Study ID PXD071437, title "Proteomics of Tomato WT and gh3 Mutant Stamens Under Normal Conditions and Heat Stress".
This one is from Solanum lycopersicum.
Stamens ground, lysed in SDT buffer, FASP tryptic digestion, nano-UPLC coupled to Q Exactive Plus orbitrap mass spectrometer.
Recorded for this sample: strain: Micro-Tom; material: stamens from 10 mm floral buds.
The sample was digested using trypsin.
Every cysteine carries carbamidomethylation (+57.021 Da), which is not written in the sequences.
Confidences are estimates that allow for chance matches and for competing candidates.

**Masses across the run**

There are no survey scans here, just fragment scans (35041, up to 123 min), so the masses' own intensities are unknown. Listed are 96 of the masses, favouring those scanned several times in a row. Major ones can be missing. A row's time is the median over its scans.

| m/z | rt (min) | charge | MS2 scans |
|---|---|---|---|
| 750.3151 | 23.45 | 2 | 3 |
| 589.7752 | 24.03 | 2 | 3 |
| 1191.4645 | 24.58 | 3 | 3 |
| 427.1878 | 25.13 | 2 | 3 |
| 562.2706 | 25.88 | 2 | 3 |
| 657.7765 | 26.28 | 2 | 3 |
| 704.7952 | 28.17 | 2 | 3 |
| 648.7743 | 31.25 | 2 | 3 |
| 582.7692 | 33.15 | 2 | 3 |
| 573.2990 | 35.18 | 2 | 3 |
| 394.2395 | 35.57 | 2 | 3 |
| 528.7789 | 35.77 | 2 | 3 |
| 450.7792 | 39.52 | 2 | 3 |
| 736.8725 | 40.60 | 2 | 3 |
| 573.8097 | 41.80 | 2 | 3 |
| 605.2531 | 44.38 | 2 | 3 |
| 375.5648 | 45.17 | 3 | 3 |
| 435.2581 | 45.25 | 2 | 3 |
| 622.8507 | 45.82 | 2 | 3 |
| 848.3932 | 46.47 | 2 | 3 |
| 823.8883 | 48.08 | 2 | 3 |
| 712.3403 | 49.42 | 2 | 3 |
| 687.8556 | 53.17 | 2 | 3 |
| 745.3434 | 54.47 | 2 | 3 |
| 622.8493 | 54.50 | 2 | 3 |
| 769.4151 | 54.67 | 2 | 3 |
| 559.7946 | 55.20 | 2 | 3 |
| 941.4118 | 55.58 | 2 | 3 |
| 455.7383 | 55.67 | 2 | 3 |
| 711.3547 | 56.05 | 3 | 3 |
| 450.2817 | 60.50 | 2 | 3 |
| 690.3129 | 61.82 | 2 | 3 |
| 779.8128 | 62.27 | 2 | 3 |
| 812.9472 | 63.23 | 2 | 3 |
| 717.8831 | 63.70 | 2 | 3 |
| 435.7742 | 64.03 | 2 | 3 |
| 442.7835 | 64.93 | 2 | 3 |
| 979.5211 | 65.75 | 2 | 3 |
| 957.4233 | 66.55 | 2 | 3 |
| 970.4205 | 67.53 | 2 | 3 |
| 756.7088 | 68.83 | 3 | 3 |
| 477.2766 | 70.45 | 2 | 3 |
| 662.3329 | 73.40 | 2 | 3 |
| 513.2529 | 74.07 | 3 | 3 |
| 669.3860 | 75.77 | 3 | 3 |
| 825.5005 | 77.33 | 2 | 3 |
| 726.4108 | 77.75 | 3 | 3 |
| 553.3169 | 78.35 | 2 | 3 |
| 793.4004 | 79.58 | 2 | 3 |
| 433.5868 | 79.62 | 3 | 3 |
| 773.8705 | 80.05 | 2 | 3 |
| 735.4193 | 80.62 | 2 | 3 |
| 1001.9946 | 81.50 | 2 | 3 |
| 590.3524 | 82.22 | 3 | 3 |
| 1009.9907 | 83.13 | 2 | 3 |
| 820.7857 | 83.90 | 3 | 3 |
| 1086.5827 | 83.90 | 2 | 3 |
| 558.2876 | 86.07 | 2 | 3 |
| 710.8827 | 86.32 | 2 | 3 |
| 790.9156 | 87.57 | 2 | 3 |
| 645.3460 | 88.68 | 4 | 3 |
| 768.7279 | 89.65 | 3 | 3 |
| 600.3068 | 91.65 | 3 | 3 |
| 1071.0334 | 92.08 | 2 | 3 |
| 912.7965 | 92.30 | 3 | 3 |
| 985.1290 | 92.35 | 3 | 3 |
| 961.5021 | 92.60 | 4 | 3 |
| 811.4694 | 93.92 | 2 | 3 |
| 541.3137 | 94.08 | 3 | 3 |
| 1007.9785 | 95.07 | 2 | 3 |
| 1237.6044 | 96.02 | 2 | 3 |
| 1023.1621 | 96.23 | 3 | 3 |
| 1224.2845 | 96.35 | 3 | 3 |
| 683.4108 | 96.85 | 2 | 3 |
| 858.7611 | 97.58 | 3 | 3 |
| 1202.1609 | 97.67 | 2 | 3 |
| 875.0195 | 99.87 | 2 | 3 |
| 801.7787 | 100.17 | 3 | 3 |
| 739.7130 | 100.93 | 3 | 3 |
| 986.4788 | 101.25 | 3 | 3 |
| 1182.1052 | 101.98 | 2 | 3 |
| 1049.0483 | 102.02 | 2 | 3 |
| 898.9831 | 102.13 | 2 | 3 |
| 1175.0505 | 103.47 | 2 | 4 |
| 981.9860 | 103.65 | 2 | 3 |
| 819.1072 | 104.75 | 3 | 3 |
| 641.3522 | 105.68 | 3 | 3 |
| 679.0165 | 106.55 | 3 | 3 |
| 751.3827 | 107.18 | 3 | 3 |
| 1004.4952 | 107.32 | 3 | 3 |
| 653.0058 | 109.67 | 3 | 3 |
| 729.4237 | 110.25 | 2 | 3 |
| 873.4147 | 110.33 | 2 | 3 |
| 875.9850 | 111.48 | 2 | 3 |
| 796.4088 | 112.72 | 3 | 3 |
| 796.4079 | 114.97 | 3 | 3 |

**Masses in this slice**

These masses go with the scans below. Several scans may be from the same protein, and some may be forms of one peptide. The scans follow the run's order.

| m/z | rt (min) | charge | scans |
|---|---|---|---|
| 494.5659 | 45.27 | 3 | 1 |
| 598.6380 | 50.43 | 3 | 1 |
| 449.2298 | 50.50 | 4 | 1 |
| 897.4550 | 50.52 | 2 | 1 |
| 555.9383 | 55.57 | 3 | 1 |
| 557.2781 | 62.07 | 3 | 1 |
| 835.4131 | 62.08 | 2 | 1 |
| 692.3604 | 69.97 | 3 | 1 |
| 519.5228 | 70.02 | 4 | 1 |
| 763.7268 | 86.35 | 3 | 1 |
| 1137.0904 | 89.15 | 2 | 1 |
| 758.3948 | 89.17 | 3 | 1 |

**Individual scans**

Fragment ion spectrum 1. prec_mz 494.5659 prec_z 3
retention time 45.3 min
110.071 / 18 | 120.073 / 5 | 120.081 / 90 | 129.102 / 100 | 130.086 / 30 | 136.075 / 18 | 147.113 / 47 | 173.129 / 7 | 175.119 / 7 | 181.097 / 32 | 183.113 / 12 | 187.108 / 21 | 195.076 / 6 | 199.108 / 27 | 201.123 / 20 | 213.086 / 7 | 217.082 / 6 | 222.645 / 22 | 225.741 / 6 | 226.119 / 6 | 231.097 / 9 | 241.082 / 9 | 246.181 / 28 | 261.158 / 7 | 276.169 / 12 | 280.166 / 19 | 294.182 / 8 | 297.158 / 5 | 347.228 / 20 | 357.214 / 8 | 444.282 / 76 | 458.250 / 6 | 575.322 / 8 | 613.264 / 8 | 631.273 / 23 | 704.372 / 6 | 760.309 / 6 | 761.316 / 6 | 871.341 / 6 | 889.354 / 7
Top hit: EEFKDEEMPTVK (very strong, 99%)
From: ATP synthase 24 kDa subunit, mitochondrial (LOC101262000, A0A494G8J8)
Peak identities:
147.11: y1
246.18: y2
347.23: y3
444.28: y4
222.65: y4++
575.32: y5
129.10: y1-H2O
130.09: y1-NH3
241.08: b2-H2O
631.27: b5-H2O
760.31: b6-H2O
889.35: b7-H2O
231.10: a2
173.13: internal-TV-CO
181.10: internal-PT-H2O
183.11: internal-TV-H2O
199.11: internal-PT
201.12: internal-TV
276.17: internal-FK
120.08: F immonium

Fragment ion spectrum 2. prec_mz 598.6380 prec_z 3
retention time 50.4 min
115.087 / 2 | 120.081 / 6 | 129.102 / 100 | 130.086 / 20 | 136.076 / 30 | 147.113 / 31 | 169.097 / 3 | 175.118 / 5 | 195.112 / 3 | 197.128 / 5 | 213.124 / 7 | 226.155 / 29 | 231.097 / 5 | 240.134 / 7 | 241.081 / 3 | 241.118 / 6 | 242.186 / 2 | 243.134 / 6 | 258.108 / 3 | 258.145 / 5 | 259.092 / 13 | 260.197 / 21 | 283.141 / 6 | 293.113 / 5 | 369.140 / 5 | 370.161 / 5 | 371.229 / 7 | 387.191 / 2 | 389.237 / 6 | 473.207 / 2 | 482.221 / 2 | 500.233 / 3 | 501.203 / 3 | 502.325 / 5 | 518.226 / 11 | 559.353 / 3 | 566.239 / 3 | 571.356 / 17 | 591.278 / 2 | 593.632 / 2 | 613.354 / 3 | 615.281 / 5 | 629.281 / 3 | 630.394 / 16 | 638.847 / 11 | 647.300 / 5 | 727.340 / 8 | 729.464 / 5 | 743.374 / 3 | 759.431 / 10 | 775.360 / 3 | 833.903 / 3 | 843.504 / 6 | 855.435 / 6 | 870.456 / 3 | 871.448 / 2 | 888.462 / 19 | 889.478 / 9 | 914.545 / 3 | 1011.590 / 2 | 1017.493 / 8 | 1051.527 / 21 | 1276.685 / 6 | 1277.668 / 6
Top hit: KEEMPKYEEQLELK (very strong, 99%)
From: ATP synthase 24 kDa subunit, mitochondrial (LOC101262000, A0A494G8J8)
Peak identities:
147.11: y1
260.20: y2
389.24: y3
502.33: y4
630.39: y5
759.43: y6
888.46: y7
1051.53: y8
1276.69: y10
638.85: y10++
258.15: b2
387.19: b3
518.23: b4
615.28: b5
743.37: b6
129.10: y1-H2O
130.09: y1-NH3
242.19: y2-H2O
371.23: y3-H2O
613.35: y5-NH3
870.46: y7-H2O
871.45: y7-NH3
240.13: b2-H2O
241.12: b2-NH3
370.16: b3-NH3
501.20: b4-NH3
226.16: internal-PK
231.10: internal-EE-CO
241.08: internal-EE-H2O
243.13: internal-LE
258.11: internal-EQ
259.09: internal-EE
293.11: internal-YE
500.23: internal-EEQL
647.30: internal-PKYEE
775.36: internal-PKYEEQ
136.08: Y immonium

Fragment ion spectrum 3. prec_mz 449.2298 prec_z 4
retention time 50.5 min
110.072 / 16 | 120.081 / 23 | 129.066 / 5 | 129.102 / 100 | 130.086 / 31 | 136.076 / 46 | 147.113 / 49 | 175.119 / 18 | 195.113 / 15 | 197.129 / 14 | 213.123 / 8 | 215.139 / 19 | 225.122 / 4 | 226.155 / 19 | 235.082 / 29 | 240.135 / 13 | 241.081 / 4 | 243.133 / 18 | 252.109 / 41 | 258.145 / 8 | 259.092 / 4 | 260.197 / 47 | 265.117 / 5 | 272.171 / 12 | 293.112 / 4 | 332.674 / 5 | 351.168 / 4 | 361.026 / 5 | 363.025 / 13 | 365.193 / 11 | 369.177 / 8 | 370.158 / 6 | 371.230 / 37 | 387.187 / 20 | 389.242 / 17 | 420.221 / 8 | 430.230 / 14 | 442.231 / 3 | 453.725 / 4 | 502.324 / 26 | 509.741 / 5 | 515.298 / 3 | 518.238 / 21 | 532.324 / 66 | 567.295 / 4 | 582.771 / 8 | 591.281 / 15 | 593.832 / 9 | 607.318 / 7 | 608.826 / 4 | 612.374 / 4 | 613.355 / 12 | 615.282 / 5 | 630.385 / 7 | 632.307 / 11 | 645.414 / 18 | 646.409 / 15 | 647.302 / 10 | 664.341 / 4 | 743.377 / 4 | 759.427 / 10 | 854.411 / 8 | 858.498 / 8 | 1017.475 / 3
Same neutral mass as scan 2, in a different charge state and at about the same time. Shared peaks include that scan's b5, b6, y1, y2, y3, y4, y5 and y6.
Top hit: KEEMPKYEEQLELK (very strong, 99%)
From: ATP synthase 24 kDa subunit, mitochondrial (LOC101262000, A0A494G8J8)
Peak identities:
147.11: y1
260.20: y2
389.24: y3
502.32: y4
630.39: y5
759.43: y6
258.15: b2
387.19: b3
615.28: b5
743.38: b6
453.73: b7++
582.77: b9++
129.10: y1-H2O
130.09: y1-NH3
371.23: y3-H2O
612.37: y5-H2O
613.36: y5-NH3
240.14: b2-H2O
369.18: b3-H2O
370.16: b3-NH3
1017.48: b8-H2O
647.30: internal-PKYEE
136.08: Y immonium

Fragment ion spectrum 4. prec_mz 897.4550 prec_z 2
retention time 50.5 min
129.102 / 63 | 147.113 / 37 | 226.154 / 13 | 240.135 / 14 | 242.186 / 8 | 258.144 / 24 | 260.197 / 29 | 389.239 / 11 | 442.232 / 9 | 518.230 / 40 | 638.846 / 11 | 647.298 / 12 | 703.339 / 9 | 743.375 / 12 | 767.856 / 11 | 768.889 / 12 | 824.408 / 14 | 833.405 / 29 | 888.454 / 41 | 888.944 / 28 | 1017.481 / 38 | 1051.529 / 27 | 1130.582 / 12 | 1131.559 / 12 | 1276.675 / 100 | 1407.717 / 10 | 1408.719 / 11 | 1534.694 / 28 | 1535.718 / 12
Same neutral mass as scan 2, in a different charge state and at about the same time. Recurring here: scan 2's b4, b6, y1, y2, y3, y8, y10 and y10++.
Top hit: KEEMPKYEEQLELK (very strong, 99%)
From: ATP synthase 24 kDa subunit, mitochondrial (LOC101262000, A0A494G8J8)
Peak identities:
147.11: y1
260.20: y2
389.24: y3
1051.53: y8
1276.68: y10
638.85: y10++
1407.72: y11
768.89: y12++
833.41: y13++
258.14: b2
518.23: b4
743.38: b6
703.34: b11++
1534.69: b12
767.86: b12++
824.41: b13++
129.10: y1-H2O
242.19: y2-H2O
240.14: b2-H2O
888.94: precursor-NH3++
226.15: internal-PK
647.30: internal-PKYEE
1408.72: y11 M+1

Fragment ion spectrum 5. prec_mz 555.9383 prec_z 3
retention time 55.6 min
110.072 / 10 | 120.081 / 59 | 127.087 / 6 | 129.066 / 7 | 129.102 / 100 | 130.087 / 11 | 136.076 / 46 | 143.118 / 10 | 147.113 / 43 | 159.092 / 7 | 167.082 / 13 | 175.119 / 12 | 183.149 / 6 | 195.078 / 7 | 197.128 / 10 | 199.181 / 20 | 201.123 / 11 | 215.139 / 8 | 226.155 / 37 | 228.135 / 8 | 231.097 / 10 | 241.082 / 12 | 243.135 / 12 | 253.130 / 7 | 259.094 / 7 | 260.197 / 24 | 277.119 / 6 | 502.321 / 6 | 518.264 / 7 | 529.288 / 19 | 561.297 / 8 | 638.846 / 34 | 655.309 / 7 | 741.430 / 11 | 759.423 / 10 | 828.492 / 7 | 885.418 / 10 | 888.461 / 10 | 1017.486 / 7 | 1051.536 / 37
Relative to scan 3, the neutral mass is about 128.10 Da lighter. The peaks in common include scan 3's y1, y2, y4 and y6. Shifted by that mass: scan 3's b3 to 259.09 (b2 here).
Top hit: EEMPKYEEQLELK (very strong, 99%)
From: ATP synthase 24 kDa subunit, mitochondrial (LOC101262000, A0A494G8J8)
Peak identities:
147.11: y1
260.20: y2
502.32: y4
759.42: y6
888.46: y7
1051.54: y8
638.85: y10++
259.09: b2
129.10: y1-H2O
130.09: y1-NH3
241.08: b2-H2O
231.10: a2
518.26: internal-PKYE
136.08: Y immonium

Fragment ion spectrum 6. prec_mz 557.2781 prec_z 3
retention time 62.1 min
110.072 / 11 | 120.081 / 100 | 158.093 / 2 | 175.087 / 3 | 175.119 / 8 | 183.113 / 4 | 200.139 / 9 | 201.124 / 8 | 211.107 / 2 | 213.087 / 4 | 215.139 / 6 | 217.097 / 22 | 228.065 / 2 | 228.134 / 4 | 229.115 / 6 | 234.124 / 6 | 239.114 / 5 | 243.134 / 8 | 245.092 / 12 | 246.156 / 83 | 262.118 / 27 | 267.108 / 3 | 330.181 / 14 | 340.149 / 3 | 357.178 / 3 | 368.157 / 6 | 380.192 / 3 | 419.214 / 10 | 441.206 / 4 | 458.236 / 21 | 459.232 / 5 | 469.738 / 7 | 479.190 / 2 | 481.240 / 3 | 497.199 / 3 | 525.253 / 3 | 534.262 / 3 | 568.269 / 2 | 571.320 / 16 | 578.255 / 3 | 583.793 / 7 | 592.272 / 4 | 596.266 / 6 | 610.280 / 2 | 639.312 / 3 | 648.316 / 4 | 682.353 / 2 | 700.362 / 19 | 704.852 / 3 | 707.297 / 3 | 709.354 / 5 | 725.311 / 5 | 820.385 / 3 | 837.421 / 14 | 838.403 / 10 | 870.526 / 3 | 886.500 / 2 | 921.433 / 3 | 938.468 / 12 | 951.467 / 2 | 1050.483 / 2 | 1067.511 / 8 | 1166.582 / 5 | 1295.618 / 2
Top hit: FNIEVETHEIPDAR (very strong, 99%)
From: ATP synthase 24 kDa subunit, mitochondrial (LOC101262000, A0A494G8J8)
Peak identities:
175.12: y1
246.16: y2
458.24: y4
571.32: y5
700.36: y6
837.42: y7
419.21: y7++
938.47: y8
469.74: y8++
1067.51: y9
534.26: y9++
1166.58: y10
583.79: y10++
1295.62: y11
648.32: y11++
704.85: y12++
262.12: b2
158.09: y1-NH3
441.21: y4-NH3
682.35: y6-H2O
1050.48: y9-NH3
525.25: y9-H2O++
639.31: y11-H2O++
245.09: b2-NH3
234.12: a2
200.14: internal-NI-CO
213.09: internal-PD
215.14: internal-IE-CO
228.13: internal-NI
239.11: internal-TH
243.13: internal-IE
267.11: internal-HE
357.18: internal-NIE
368.16: internal-ETH
380.19: internal-HEI
481.24: internal-THEI
497.20: internal-ETHE
110.07: H immonium
120.08: F immonium

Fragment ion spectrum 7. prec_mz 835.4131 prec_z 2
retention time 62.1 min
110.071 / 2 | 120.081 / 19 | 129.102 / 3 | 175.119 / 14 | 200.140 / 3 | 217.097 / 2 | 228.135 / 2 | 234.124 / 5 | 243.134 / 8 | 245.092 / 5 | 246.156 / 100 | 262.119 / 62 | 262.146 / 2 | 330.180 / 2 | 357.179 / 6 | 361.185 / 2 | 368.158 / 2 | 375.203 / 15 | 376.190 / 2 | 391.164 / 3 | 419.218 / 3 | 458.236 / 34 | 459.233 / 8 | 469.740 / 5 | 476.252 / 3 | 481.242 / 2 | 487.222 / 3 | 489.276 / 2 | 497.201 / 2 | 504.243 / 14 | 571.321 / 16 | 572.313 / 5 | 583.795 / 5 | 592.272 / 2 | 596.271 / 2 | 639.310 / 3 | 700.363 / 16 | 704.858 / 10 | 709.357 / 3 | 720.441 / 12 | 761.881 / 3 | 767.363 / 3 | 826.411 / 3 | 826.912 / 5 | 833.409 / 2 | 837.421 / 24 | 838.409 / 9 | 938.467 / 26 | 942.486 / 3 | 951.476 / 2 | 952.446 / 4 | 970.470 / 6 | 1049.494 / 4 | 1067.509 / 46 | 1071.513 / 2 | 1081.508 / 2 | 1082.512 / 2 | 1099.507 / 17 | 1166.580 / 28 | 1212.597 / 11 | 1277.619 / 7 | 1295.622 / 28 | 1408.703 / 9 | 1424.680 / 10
Same neutral mass as scan 6, at another charge and at about the same time. Shared peaks include scan 6's y7++, y8, y8++, y9, y10, y10++, y11 and y12++.
Top hit: FNIEVETHEIPDAR (very strong, 99%)
From: ATP synthase 24 kDa subunit, mitochondrial (LOC101262000, A0A494G8J8)
Peak identities:
175.12: y1
246.16: y2
361.19: y3
458.24: y4
571.32: y5
700.36: y6
837.42: y7
419.22: y7++
938.47: y8
469.74: y8++
1067.51: y9
1166.58: y10
583.80: y10++
1295.62: y11
1408.70: y12
704.86: y12++
761.88: y13++
262.12: b2
375.20: b3
504.24: b4
833.41: b7
970.47: b8
1099.51: b9
1212.60: b10
1424.68: b12
1049.49: y9-H2O
1277.62: y11-H2O
639.31: y11-H2O++
245.09: b2-NH3
487.22: b4-NH3
952.45: b8-H2O
1081.51: b9-H2O
234.12: a2
476.25: a4
1071.51: a9
826.41: precursor-H2O++
826.91: precursor-NH3++
200.14: internal-NI-CO
228.14: internal-NI
243.13: internal-IE
357.18: internal-NIE
368.16: internal-ETH
481.24: internal-THEI
497.20: internal-ETHE
110.07: H immonium
120.08: F immonium

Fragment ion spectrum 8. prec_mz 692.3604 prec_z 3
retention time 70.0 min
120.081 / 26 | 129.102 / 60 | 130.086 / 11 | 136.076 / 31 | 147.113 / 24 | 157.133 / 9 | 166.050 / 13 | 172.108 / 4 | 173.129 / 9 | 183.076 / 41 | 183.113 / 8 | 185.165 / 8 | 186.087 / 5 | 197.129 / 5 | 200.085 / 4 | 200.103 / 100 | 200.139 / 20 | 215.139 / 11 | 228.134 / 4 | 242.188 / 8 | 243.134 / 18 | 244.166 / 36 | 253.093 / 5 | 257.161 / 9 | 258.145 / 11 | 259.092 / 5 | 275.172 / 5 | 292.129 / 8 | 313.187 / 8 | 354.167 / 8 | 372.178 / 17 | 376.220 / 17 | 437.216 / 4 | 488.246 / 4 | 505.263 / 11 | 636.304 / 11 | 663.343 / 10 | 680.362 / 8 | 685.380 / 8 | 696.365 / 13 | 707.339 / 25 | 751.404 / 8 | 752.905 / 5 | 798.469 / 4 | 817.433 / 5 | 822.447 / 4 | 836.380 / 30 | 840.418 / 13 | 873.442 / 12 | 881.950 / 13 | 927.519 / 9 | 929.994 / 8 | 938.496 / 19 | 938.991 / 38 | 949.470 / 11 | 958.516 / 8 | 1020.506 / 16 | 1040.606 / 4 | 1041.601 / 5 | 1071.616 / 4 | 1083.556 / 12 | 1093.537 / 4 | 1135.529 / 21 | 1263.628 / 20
Top hit: AQLEELKKDALEAMETQK (very strong, 99%)
From: ATP synthase 24 kDa subunit, mitochondrial (LOC101262000, A0A494G8J8)
Peak identities:
147.11: y1
275.17: y2
376.22: y3
505.26: y4
636.30: y5
707.34: y6
836.38: y7
949.47: y8
1020.51: y9
1135.53: y10
1263.63: y11
696.37: y12++
752.91: y13++
817.43: y14++
881.95: y15++
938.50: y16++
200.10: b2
313.19: b3
129.10: y1-H2O
130.09: y1-NH3
257.16: y2-H2O
258.15: y2-NH3
873.44: y15-NH3++
183.08: b2-NH3
172.11: a2
215.14: internal-LE-CO
242.19: internal-LK
243.13: internal-LE
259.09: internal-EE
354.17: internal-LEE-H2O
372.18: internal-LEE
938.99: y16++ M+1

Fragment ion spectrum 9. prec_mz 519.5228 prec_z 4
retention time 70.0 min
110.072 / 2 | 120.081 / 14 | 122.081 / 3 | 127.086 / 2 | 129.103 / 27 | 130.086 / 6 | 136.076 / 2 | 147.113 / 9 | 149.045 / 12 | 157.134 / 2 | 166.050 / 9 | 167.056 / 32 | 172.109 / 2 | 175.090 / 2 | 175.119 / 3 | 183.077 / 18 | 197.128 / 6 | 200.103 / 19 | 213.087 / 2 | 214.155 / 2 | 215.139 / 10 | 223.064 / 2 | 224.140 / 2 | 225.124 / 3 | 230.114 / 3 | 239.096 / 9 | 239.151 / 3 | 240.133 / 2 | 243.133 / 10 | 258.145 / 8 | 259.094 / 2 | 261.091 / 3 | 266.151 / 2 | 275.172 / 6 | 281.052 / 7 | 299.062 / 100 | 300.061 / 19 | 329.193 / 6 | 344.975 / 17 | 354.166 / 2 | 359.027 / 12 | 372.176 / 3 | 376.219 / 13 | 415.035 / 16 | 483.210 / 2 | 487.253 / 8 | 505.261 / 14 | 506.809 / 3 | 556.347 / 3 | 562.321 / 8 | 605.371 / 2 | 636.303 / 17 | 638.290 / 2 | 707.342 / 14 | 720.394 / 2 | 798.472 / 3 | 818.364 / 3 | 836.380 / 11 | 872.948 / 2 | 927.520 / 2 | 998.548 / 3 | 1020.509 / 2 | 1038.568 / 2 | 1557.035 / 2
Same neutral mass as scan 8, in a different charge state and at about the same time. The peaks in common include scan 8's y1, y2, y3, y4, y5, y6, y7 and y9.
Top hit: AQLEELKKDALEAMETQK (very strong, 99%)
From: ATP synthase 24 kDa subunit, mitochondrial (LOC101262000, A0A494G8J8)
Peak identities:
147.11: y1
275.17: y2
376.22: y3
505.26: y4
636.30: y5
707.34: y6
836.38: y7
1020.51: y9
200.10: b2
720.39: b13++
129.10: y1-H2O
130.09: y1-NH3
258.15: y2-NH3
487.25: y4-H2O
818.36: y7-H2O
872.95: y15-H2O++
183.08: b2-NH3
172.11: a2
354.17: internal-LEE-H2O
372.18: internal-LEE

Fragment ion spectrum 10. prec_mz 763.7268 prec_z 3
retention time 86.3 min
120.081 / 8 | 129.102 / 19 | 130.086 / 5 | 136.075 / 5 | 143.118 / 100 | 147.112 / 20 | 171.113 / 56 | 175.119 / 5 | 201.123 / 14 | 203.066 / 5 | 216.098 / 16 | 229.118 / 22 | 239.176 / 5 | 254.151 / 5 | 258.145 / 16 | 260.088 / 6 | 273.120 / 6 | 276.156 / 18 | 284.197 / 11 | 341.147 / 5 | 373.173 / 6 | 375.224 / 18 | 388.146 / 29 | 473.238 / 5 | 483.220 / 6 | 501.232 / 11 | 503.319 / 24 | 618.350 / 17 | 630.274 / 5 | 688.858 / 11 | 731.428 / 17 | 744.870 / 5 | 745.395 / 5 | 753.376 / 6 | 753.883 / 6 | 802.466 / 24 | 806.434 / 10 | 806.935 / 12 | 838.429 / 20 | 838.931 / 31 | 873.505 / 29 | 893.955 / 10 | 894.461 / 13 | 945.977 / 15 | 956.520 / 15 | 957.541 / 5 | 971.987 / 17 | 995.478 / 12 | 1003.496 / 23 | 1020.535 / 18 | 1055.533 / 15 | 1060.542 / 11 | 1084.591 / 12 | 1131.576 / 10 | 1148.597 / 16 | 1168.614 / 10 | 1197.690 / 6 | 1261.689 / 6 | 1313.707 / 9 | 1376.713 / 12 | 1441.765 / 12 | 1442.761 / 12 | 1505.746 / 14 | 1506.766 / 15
Top hit: GLIDSQGIEDLQM[+15.9949]AALDKVEK (very strong, 99%)
From: ATP synthase 24 kDa subunit, mitochondrial (LOC101262000, A0A494G8J8)
Peak identities:
147.11: y1
276.16: y2
375.22: y3
503.32: y4
618.35: y5
731.43: y6
802.47: y7
873.51: y8
1020.54: y9
1148.60: y10
1261.69: y11
1376.71: y12
688.86: y12++
1505.75: y13
753.38: y13++
838.43: y15++
945.98: y17++
1003.50: y18++
171.11: b2
284.20: b3
129.10: y1-H2O
130.09: y1-NH3
258.15: y2-H2O
1131.58: y10-NH3
1197.69: y11-CH4SO
744.87: y13-NH3++
806.43: y15-CH4SO++
893.96: y16-NH3++
143.12: a2
201.12: internal-ID-CO
203.07: internal-DS
216.10: internal-SQ
229.12: internal-ID
273.12: internal-SQG
388.15: internal-DSQG
753.88: y13++ M+1
806.94: y15-CH4SO++ M+1
838.93: y15++ M+1
894.46: y16-NH3++ M+1

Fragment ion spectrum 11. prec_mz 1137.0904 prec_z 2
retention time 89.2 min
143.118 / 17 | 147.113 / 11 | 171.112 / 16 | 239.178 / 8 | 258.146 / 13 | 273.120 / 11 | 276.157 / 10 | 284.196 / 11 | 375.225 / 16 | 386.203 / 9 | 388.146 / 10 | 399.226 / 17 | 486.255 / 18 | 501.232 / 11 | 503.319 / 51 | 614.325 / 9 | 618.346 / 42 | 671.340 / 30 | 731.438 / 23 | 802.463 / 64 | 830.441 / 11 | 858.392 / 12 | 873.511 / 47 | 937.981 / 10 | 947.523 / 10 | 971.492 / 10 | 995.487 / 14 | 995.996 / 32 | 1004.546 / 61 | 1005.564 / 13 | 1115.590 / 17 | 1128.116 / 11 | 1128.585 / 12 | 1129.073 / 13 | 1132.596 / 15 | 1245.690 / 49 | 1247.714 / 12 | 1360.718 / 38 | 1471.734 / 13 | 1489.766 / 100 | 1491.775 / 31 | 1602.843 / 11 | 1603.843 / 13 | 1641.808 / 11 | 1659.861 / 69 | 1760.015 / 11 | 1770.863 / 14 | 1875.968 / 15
Compared with scan 10, the neutral mass is about 15.99 Da lighter. Recurring here: that scan's y1, y2, y3, y4, y5, y6, y7 and y8. Moved by the same mass: that scan's y9 to 1004.55, y10 to 1132.60, y11 to 1245.69, y12 to 1360.72, y13 to 1489.77.
Top hit: GLIDSQGIEDLQMAALDKVEK (very strong, 99%)
From: ATP synthase 24 kDa subunit, mitochondrial (LOC101262000, A0A494G8J8)
Peak identities:
147.11: y1
276.16: y2
375.23: y3
503.32: y4
618.35: y5
731.44: y6
802.46: y7
873.51: y8
1004.55: y9
1132.60: y10
1245.69: y11
1360.72: y12
1489.77: y13
1602.84: y14
1659.86: y15
830.44: y15++
937.98: y17++
995.49: y18++
171.11: b2
284.20: b3
399.23: b4
486.26: b5
614.33: b6
671.34: b7
1471.73: b14
1770.86: b17
258.15: y2-H2O
1115.59: y10-NH3
143.12: a2
1128.59: precursor-NH3++
273.12: internal-SQG
386.20: internal-SQGI
388.15: internal-DSQG
996.00: y18++ M+1
1603.84: y14 M+1

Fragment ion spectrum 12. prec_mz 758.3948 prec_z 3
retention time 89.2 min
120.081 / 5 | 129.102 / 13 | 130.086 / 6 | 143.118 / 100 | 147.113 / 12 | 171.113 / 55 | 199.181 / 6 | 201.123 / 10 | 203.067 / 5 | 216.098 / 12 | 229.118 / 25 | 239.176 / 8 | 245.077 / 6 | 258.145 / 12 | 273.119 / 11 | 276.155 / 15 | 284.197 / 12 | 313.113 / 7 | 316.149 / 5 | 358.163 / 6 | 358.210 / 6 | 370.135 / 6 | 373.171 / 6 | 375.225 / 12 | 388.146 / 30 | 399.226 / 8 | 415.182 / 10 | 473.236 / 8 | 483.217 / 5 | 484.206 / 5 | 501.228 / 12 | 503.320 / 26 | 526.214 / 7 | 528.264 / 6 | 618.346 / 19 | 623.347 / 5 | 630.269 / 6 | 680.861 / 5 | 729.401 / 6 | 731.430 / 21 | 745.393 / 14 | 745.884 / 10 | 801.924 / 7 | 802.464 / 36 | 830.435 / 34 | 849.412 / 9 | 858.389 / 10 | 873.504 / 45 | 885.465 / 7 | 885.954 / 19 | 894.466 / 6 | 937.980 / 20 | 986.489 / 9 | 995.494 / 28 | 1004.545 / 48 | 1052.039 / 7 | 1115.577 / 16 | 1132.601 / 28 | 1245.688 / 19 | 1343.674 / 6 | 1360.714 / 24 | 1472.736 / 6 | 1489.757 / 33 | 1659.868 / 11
Same neutral mass as scan 11, in a different charge state and at about the same time. The peaks in common include that scan's y10, y11, y12, y13, y15, y15++, y17++ and y18++.
Top hit: GLIDSQGIEDLQMAALDKVEK (very strong, 99%)
From: ATP synthase 24 kDa subunit, mitochondrial (LOC101262000, A0A494G8J8)
Peak identities:
147.11: y1
276.16: y2
375.23: y3
503.32: y4
618.35: y5
731.43: y6
802.46: y7
873.50: y8
1004.55: y9
1132.60: y10
1245.69: y11
623.35: y11++
1360.71: y12
680.86: y12++
1489.76: y13
801.92: y14++
1659.87: y15
830.44: y15++
894.47: y16++
937.98: y17++
995.49: y18++
1052.04: y19++
171.11: b2
284.20: b3
399.23: b4
129.10: y1-H2O
130.09: y1-NH3
258.15: y2-H2O
1115.58: y10-NH3
1472.74: y13-NH3
885.47: y16-H2O++
885.95: y16-NH3++
986.49: y18-H2O++
143.12: a2
201.12: internal-ID-CO
203.07: internal-DS
216.10: internal-SQ
229.12: internal-ID
245.08: internal-ED
273.12: internal-SQG
316.15: internal-IDS
358.16: internal-IED
388.15: internal-DSQG
415.18: internal-GIED

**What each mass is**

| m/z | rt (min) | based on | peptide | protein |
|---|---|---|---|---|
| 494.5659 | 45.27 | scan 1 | EEFKDEEMPTVK | ATP synthase 24 kDa subunit, mitochondrial (A0A494G8J8) |
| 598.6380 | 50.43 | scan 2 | KEEMPKYEEQLELK | ATP synthase 24 kDa subunit, mitochondrial (A0A494G8J8) |
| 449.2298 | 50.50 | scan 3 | KEEMPKYEEQLELK | ATP synthase 24 kDa subunit, mitochondrial (A0A494G8J8) |
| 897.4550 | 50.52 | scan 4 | KEEMPKYEEQLELK | ATP synthase 24 kDa subunit, mitochondrial (A0A494G8J8) |
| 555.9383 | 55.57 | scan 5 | EEMPKYEEQLELK | ATP synthase 24 kDa subunit, mitochondrial (A0A494G8J8) |
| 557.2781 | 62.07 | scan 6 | FNIEVETHEIPDAR | ATP synthase 24 kDa subunit, mitochondrial (A0A494G8J8) |
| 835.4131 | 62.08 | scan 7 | FNIEVETHEIPDAR | ATP synthase 24 kDa subunit, mitochondrial (A0A494G8J8) |
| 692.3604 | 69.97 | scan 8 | AQLEELKKDALEAMETQK | ATP synthase 24 kDa subunit, mitochondrial (A0A494G8J8) |
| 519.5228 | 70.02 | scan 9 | AQLEELKKDALEAMETQK | ATP synthase 24 kDa subunit, mitochondrial (A0A494G8J8) |
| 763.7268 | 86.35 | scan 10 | GLIDSQGIEDLQM[+15.9949]AALDKVEK | ATP synthase 24 kDa subunit, mitochondrial (A0A494G8J8) |
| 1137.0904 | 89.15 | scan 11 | GLIDSQGIEDLQMAALDKVEK | ATP synthase 24 kDa subunit, mitochondrial (A0A494G8J8) |
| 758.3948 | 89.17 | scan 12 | GLIDSQGIEDLQMAALDKVEK | ATP synthase 24 kDa subunit, mitochondrial (A0A494G8J8) |

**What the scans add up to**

- Scans 1, 2, 3, 4, 5, 6, 7, 8, 9, 10, 11 and 12: 6 peptides of ATP synthase 24 kDa subunit, mitochondrial (LOC101262000, A0A494G8J8). These scans cover residues 107-120, 134-154, 186-199, 203-220 and 223-234 of its 242 residues.